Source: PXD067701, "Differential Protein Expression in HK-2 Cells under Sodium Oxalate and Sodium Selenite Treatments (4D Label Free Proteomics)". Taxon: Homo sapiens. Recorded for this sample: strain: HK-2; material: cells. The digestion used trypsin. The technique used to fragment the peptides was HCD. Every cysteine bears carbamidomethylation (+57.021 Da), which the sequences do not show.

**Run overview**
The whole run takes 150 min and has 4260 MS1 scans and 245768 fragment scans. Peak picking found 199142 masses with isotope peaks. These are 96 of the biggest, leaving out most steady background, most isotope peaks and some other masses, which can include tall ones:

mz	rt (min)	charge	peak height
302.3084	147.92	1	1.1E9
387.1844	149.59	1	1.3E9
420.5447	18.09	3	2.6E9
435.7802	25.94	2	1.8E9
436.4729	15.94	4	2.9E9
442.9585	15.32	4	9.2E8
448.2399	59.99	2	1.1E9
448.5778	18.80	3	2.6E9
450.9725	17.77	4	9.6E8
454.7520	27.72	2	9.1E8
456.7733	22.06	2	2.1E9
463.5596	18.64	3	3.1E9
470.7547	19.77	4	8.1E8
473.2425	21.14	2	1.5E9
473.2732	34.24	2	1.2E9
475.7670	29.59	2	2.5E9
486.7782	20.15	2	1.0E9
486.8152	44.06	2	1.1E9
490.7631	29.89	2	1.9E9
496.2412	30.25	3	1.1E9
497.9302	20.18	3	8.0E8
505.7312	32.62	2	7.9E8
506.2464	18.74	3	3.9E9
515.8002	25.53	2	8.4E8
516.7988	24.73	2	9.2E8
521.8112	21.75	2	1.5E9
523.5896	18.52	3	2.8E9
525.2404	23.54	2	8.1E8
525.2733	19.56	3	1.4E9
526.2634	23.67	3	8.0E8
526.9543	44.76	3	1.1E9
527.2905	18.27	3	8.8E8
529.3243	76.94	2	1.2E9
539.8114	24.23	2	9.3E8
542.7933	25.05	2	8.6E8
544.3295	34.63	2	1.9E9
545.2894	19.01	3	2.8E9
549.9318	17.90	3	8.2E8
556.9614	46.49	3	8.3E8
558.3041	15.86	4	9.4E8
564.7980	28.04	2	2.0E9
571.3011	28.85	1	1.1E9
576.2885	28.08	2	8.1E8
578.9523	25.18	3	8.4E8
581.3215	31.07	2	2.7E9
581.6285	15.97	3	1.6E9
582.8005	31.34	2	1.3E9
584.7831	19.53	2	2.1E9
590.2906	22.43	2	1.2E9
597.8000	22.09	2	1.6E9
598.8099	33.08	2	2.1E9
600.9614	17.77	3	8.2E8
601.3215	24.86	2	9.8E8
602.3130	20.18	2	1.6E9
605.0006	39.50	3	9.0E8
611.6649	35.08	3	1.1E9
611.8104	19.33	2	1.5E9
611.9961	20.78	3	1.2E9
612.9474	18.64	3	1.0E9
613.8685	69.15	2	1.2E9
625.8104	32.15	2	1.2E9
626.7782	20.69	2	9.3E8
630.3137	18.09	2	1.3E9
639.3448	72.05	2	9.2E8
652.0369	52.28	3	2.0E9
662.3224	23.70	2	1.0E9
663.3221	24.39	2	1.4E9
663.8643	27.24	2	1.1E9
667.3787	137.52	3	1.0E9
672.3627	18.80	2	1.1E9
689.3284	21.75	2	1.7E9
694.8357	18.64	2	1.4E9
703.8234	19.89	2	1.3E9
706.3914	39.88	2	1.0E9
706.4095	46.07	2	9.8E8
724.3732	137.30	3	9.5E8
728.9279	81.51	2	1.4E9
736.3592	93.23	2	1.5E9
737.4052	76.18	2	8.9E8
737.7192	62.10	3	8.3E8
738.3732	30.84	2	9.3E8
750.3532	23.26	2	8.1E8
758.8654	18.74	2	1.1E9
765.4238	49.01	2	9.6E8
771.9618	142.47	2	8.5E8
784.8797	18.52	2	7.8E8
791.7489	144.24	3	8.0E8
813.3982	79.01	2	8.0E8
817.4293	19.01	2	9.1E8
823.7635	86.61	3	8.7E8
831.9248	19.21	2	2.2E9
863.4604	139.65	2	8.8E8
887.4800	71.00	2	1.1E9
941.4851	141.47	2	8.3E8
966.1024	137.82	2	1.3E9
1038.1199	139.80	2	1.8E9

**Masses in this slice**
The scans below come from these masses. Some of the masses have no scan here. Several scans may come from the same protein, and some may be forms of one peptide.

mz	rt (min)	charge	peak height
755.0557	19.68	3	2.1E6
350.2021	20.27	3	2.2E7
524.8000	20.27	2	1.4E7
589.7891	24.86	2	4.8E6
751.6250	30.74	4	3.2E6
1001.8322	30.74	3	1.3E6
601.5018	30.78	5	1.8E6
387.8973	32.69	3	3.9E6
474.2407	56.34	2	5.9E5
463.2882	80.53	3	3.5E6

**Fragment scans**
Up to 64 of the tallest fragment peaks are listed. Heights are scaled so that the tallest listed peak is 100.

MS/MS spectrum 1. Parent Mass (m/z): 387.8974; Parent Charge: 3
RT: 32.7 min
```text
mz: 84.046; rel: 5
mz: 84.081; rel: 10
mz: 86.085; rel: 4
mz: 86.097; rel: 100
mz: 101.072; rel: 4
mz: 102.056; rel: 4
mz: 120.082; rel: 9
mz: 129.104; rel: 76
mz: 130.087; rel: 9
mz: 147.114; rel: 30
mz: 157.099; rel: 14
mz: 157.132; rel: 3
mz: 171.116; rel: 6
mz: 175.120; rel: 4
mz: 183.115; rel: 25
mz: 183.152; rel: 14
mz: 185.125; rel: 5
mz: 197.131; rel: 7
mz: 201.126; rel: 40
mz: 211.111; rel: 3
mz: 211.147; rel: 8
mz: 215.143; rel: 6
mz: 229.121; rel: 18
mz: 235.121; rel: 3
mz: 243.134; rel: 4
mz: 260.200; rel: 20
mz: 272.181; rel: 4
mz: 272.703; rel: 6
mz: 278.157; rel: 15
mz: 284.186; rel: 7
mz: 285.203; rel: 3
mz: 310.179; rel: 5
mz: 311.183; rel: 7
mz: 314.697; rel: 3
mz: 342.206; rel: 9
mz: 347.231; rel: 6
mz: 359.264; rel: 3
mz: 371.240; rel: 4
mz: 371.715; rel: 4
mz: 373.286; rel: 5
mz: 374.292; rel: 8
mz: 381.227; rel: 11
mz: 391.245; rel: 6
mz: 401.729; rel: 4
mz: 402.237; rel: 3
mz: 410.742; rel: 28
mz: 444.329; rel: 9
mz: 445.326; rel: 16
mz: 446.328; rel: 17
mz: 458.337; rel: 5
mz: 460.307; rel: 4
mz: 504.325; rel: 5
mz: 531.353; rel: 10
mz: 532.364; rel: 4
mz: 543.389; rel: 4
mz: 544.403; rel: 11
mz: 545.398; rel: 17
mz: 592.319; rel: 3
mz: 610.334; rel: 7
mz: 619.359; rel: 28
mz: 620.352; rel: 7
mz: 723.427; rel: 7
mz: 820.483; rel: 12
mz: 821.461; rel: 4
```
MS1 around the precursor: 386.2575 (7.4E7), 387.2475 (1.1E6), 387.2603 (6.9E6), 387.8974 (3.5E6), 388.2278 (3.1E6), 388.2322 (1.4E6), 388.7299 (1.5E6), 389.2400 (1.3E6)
Leading candidate: LDIPLQTPHK
Est. probability: 99%
From: E3 SUMO-protein ligase RanBP2 (RANBP2, P49792) (or a close relative)
Matched peaks: 147.11 -> y1, 381.23 -> y3, 610.33 -> y5, 723.43 -> y6, 820.48 -> y7, 410.74 -> y7(2+), 229.12 -> b2, 342.21 -> b3, 129.10 -> y1-H2O, 130.09 -> y1-NH3, 592.32 -> y5-H2O, 401.73 -> y7-H2O(2+), 211.11 -> b2-H2O, 201.13 -> a2, 84.05 -> imm Q-NH3, 84.08 -> imm K-NH3, 86.10 -> imm L/I, 101.07 -> imm Q

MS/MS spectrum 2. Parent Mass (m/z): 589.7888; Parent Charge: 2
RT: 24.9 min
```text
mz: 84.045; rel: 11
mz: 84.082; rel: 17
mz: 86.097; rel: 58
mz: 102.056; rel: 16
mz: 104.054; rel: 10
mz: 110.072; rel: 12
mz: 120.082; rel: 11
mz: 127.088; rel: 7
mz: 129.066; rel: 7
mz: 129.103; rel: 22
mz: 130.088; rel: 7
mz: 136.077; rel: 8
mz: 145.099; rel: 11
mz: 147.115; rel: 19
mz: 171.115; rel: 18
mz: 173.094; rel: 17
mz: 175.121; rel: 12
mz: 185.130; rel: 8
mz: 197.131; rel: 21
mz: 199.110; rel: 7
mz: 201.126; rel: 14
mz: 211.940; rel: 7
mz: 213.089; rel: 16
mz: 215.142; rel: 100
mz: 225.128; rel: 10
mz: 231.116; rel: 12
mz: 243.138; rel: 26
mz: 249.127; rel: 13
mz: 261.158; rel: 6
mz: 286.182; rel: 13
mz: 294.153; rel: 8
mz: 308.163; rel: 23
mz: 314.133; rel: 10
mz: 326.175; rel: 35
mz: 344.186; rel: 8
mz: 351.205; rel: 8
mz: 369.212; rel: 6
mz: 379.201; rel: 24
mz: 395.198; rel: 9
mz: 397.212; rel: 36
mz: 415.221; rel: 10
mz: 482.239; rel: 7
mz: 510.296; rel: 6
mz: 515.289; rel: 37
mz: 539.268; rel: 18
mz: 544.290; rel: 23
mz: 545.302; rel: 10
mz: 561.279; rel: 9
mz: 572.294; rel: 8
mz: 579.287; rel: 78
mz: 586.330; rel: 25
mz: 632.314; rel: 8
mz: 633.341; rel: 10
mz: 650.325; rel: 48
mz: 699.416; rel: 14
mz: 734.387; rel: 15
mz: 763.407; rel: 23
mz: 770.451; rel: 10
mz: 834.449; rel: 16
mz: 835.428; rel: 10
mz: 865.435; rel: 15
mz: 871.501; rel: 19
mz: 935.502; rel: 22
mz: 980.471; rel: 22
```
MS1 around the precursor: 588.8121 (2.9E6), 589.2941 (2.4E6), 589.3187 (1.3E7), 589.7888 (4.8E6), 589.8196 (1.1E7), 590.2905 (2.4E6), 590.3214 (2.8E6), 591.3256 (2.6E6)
Leading candidate: TPDMTLQNMK
Est. probability: 85%
From: E3 SUMO-protein ligase RanBP2 (RANBP2, P49792)
Matched peaks: 147.12 -> y1, 633.34 -> y5, 734.39 -> y6, 865.44 -> y7, 980.47 -> y8, 539.27 -> y9(2+), 199.11 -> b2, 314.13 -> b3, 129.10 -> y1-H2O, 130.09 -> y1-NH3, 171.12 -> a2, 84.05 -> imm Q-NH3, 84.08 -> imm K-NH3, 86.10 -> imm L/I, 104.05 -> imm M

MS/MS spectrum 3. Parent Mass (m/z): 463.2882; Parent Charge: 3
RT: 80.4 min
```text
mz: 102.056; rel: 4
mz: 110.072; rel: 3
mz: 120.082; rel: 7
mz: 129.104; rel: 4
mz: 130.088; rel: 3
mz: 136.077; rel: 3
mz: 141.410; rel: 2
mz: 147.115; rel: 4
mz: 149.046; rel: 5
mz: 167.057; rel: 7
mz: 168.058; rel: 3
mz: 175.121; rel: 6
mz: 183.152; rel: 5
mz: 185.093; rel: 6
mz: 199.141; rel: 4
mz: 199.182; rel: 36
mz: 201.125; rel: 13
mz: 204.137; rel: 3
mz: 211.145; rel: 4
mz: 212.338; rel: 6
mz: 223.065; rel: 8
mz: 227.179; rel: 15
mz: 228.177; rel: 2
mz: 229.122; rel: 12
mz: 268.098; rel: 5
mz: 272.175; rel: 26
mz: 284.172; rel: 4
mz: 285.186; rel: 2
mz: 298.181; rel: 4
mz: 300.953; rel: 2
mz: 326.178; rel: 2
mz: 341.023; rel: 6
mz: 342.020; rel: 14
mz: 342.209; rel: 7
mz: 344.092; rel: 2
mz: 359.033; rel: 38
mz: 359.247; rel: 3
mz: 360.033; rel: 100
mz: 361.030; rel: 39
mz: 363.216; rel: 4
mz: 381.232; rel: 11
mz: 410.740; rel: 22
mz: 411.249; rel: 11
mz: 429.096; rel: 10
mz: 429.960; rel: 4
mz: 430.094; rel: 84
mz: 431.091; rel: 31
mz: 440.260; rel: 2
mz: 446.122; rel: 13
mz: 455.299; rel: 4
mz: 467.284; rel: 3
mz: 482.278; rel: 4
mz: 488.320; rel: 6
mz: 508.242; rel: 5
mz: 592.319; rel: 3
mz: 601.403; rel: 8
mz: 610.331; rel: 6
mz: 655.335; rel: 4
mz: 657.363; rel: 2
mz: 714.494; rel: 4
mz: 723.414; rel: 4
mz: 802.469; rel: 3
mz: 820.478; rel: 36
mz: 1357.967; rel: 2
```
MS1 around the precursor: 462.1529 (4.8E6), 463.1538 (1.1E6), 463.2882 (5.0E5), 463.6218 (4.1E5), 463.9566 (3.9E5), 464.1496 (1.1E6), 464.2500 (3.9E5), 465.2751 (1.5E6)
Relative to scan 1, this peptide measures about 226.17 Da heavier. Recurring here: that scan's y1, y3, y5, y6, y7 and y7(2+). Moved by the same mass: scan 1's b2 to 455.30 (b4 here).
Leading candidate: LLLDIPLQTPHK
Est. probability: 99%
From: E3 SUMO-protein ligase RanBP2 (RANBP2, P49792) (or a close relative)
Matched peaks: 147.12 -> y1, 284.17 -> y2, 381.23 -> y3, 482.28 -> y4, 610.33 -> y5, 723.41 -> y6, 820.48 -> y7, 410.74 -> y7(2+), 467.28 -> y8(2+), 227.18 -> b2, 455.30 -> b4, 129.10 -> y1-H2O, 130.09 -> y1-NH3, 363.22 -> y3-H2O, 592.32 -> y5-H2O, 802.47 -> y7-H2O, 199.18 -> a2, 342.21 -> internal LLD, 110.07 -> imm H

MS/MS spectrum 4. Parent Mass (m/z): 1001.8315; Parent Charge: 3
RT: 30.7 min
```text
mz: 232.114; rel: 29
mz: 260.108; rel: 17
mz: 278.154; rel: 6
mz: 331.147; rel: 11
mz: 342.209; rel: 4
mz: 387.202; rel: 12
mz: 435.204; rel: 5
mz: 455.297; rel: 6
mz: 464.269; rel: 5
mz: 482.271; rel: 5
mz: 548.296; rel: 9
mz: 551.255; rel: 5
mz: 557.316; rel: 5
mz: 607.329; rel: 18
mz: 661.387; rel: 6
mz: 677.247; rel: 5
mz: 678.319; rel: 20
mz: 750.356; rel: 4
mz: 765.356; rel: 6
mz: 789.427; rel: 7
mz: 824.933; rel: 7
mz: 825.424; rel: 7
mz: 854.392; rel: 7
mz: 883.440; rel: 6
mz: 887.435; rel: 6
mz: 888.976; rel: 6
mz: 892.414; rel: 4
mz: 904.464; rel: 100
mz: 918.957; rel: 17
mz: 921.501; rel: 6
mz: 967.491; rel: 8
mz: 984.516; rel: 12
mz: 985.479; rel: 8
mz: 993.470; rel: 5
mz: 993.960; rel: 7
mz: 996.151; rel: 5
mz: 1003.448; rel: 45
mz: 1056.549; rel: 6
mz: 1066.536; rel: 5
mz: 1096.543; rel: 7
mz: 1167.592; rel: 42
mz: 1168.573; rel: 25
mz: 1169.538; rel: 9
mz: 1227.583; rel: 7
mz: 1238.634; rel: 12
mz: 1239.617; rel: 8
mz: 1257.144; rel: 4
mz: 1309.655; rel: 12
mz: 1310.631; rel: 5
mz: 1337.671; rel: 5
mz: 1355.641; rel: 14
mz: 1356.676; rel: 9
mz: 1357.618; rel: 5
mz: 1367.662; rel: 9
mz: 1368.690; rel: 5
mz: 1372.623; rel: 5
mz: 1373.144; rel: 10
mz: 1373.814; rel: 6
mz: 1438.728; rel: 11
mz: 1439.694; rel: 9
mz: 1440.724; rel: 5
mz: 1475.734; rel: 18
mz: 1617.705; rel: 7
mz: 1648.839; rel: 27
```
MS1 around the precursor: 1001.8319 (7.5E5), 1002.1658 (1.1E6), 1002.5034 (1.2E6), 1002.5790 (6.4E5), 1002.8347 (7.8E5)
Leading candidate: CVACDASKPTHKPIAEAPSAFTLGSEMK
Est. probability: 90%
From: E3 SUMO-protein ligase RanBP2 (RANBP2, P49792)
Matched peaks: 278.15 -> y2, 551.26 -> y5, 1167.59 -> y11, 1238.63 -> y12, 1367.66 -> y13, 1438.73 -> y14, 1648.84 -> y16, 824.93 -> y16(2+), 888.98 -> y17(2+), 1056.55 -> y20(2+), 1257.14 -> y24(2+), 260.11 -> b2, 331.15 -> b3, 677.25 -> b6, 1355.64 -> b12, 678.32 -> b12(2+), 883.44 -> b16(2+), 918.96 -> b17(2+), 967.49 -> b18(2+), 232.11 -> a2, 996.15 -> prec-NH3(3+), 464.27 -> internal KPTH

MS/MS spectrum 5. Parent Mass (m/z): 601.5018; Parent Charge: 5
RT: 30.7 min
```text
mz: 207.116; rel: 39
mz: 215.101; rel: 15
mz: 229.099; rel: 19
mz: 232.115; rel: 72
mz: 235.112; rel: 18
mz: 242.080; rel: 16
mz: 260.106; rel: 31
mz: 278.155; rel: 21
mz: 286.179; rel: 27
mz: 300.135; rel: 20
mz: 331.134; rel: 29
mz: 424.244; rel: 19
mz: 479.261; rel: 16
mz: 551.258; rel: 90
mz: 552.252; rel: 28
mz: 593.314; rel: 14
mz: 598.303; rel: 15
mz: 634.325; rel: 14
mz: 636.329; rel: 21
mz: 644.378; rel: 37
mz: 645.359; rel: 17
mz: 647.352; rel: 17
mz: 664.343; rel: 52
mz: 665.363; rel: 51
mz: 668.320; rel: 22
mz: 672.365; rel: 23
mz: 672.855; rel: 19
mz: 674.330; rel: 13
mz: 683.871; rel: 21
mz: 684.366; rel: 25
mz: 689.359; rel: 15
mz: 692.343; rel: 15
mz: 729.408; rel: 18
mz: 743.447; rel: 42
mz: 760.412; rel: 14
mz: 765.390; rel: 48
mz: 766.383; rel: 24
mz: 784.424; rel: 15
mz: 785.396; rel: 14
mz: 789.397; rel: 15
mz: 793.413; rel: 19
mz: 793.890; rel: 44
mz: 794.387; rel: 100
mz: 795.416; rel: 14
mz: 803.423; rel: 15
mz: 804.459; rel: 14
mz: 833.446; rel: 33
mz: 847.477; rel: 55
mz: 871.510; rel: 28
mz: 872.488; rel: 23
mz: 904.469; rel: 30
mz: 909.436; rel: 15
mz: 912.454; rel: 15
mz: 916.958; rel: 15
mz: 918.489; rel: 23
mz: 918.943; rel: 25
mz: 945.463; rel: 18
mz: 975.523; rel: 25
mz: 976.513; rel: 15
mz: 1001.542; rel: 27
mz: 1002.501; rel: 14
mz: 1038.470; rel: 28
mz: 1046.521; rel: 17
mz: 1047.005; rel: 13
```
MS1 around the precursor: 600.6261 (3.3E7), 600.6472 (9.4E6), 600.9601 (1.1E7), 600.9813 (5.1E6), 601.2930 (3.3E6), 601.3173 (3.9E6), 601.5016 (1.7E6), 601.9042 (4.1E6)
Same neutral mass as scan 4, in a different charge state and at about the same time. Shared peaks include that scan's b2, b17(2+), y2 and y5.
Leading candidate: CVACDASKPTHKPIAEAPSAFTLGSEMK
Est. probability: 90%
From: E3 SUMO-protein ligase RanBP2 (RANBP2, P49792)
Matched peaks: 278.16 -> y2, 551.26 -> y5, 664.34 -> y6, 765.39 -> y7, 912.45 -> y8, 672.37 -> y19(3+), 260.11 -> b2, 918.94 -> b17(2+), 674.33 -> b19(3+), 1046.52 -> b20(2+), 909.44 -> b26(3+), 232.12 -> a2

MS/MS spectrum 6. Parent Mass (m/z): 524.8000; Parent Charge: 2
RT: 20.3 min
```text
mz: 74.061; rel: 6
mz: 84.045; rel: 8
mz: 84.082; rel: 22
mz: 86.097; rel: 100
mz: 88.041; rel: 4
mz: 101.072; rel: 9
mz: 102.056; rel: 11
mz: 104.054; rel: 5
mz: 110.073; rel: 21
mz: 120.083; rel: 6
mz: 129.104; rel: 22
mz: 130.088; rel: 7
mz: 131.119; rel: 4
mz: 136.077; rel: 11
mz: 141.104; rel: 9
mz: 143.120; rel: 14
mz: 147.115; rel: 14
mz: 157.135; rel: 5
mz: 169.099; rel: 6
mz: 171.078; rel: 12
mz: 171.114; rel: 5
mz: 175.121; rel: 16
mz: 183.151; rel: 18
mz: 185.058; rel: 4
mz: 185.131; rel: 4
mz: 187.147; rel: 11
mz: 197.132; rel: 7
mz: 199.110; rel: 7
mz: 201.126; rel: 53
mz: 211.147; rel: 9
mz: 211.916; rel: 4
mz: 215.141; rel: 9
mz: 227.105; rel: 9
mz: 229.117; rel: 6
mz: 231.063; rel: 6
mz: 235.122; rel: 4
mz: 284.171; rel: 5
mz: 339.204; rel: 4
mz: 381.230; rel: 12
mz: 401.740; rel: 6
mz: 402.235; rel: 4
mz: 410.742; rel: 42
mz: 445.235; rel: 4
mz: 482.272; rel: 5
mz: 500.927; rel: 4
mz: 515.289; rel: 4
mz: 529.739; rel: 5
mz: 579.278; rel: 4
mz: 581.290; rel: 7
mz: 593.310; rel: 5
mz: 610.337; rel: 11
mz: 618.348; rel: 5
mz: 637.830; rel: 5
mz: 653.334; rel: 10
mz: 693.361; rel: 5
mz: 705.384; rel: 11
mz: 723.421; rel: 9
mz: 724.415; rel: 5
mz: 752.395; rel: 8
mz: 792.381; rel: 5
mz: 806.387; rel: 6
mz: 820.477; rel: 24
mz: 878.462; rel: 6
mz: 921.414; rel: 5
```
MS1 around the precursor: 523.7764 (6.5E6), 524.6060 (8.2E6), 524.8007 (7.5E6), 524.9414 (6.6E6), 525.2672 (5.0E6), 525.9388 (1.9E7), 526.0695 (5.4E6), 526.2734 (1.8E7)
Relative to scan 1, this peptide measures about 113.08 Da lighter. The peaks in common include scan 1's y1, y3, y5, y6, y7 and y7(2+). Shifted by that mass: scan 1's b3 to 229.12 (b2 here).
Leading candidate: DIPLQTPHK
Est. probability: 99%
From: E3 SUMO-protein ligase RanBP2 (RANBP2, P49792) (or a close relative)
Matched peaks: 147.12 -> y1, 284.17 -> y2, 381.23 -> y3, 482.27 -> y4, 610.34 -> y5, 723.42 -> y6, 820.48 -> y7, 410.74 -> y7(2+), 229.12 -> b2, 129.10 -> y1-H2O, 130.09 -> y1-NH3, 593.31 -> y5-NH3, 401.74 -> y7-H2O(2+), 402.24 -> y7-NH3(2+), 88.04 -> a1, 201.13 -> a2, 171.11 -> internal TP-CO, 183.15 -> internal IP-CO, 199.11 -> internal TP, 211.15 -> internal IP, 235.12 -> internal PH, 339.20 -> internal PLQ, 74.06 -> imm T, 84.05 -> imm Q-NH3, 84.08 -> imm K-NH3, 86.10 -> imm L/I, 101.07 -> imm Q, 110.07 -> imm H

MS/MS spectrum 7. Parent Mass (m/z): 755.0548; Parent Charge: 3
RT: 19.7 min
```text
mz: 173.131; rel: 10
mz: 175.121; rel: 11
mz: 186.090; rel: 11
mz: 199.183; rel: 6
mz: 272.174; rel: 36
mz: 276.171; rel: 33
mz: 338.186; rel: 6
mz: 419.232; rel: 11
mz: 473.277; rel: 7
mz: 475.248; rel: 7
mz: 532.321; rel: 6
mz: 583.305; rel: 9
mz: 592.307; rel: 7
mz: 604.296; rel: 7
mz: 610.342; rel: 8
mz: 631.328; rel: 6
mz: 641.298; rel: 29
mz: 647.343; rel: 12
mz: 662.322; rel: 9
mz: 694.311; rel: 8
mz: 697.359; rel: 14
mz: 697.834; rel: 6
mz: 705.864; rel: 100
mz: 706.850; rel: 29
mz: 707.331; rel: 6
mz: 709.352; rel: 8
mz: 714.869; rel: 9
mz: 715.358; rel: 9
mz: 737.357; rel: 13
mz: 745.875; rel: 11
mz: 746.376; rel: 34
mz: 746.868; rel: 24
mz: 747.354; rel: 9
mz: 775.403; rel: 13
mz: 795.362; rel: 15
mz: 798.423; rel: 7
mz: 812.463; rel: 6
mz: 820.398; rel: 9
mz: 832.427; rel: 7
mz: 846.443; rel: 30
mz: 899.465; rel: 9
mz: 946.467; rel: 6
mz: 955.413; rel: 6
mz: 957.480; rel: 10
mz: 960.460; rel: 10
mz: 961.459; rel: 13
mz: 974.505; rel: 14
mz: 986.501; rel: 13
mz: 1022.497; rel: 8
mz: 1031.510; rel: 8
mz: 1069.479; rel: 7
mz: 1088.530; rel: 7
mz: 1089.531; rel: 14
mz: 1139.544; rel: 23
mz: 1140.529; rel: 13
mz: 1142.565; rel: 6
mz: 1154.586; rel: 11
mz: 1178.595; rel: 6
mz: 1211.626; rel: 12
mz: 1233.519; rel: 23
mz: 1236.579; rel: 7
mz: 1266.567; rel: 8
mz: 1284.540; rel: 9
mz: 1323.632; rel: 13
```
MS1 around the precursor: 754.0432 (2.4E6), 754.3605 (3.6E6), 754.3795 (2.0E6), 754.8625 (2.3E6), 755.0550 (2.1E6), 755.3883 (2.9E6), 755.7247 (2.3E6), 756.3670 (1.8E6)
Leading candidate: KSEKPLEN[Deamidated]GTGFQAQDISGQK
Est. probability: 85%
From: E3 SUMO-protein ligase RanBP2 (RANBP2, P49792)
Matched peaks: 419.23 -> y4, 532.32 -> y5, 647.34 -> y6, 775.40 -> y7, 846.44 -> y8, 974.51 -> y9, 1178.60 -> y11, 473.28 -> b4, 812.46 -> b7, 1142.57 -> b11, 709.35 -> b13(2+), 957.48 -> y9-NH3, 631.33 -> y12-H2O(2+)

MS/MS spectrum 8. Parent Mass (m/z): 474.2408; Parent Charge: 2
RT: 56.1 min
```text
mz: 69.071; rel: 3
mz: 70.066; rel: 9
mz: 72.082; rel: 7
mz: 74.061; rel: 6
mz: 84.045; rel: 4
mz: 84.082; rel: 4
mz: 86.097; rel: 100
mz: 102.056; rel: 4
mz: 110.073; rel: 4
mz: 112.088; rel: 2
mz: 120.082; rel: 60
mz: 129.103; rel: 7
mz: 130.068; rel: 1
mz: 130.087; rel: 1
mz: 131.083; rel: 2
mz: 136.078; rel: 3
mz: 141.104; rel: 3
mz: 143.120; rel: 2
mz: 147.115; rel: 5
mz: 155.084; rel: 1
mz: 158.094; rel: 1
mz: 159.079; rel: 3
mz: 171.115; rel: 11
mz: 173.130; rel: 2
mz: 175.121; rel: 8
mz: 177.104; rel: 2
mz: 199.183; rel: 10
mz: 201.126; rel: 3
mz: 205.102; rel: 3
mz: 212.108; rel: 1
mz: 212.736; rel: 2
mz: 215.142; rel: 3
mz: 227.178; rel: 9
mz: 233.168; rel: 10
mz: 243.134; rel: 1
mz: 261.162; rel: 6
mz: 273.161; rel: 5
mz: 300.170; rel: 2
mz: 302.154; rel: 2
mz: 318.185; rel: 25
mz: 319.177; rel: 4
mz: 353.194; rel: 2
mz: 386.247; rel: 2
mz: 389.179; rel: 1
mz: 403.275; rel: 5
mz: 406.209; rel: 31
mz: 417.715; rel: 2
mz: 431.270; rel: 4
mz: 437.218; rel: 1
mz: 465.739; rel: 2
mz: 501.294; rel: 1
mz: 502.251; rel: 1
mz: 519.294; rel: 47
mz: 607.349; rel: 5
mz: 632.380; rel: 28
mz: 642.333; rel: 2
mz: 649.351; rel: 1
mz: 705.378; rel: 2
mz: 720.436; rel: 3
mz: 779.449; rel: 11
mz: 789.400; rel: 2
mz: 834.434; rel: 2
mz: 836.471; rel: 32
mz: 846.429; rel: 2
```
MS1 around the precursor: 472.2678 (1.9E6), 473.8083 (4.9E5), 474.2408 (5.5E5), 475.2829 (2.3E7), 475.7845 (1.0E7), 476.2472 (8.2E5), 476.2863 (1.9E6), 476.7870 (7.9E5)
Leading candidate: TGFNFSFK
Est. probability: 70%
From: E3 SUMO-protein ligase RanBP2 (RANBP2, P49792) (or a close relative), if the peptide is right
Matched peaks: 147.12 -> y1, 642.33 -> y5, 789.40 -> y6, 846.43 -> y7, 159.08 -> b2, 129.10 -> y1-H2O, 130.09 -> y1-NH3, 74.06 -> a1, 131.08 -> a2, 84.08 -> imm K-NH3, 120.08 -> imm F

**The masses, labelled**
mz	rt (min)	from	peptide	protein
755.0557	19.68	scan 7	KSEKPLEN[Deamidated]GTGFQAQDISGQK	RANBP2
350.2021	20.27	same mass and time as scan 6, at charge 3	DIPLQTPHK	RANBP2 (or a close relative)
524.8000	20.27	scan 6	DIPLQTPHK	RANBP2 (or a close relative)
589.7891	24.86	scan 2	TPDMTLQNMK	RANBP2
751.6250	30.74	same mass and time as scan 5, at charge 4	CVACDASKPTHKPIAEAPSAFTLGSEMK	RANBP2
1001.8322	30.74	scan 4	CVACDASKPTHKPIAEAPSAFTLGSEMK	RANBP2
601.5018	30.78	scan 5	CVACDASKPTHKPIAEAPSAFTLGSEMK	RANBP2
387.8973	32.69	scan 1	LDIPLQTPHK	RANBP2 (or a close relative)
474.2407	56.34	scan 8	TGFNFSFK (uncertain)	RANBP2 (or a close relative), if the peptide is right
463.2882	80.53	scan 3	LLLDIPLQTPHK	RANBP2 (or a close relative)

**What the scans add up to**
- Scans 1, 2, 3, 4, 5, 6 and 7: 6 peptides of E3 SUMO-protein ligase RanBP2 (RANBP2, P49792). These scans cover residues 1801-1828, 1911-1931, 2145-2156 and 2387-2396 of its 3224 residues. 3 of the peptides could also come from a close relative. Scan 8 may belong here too.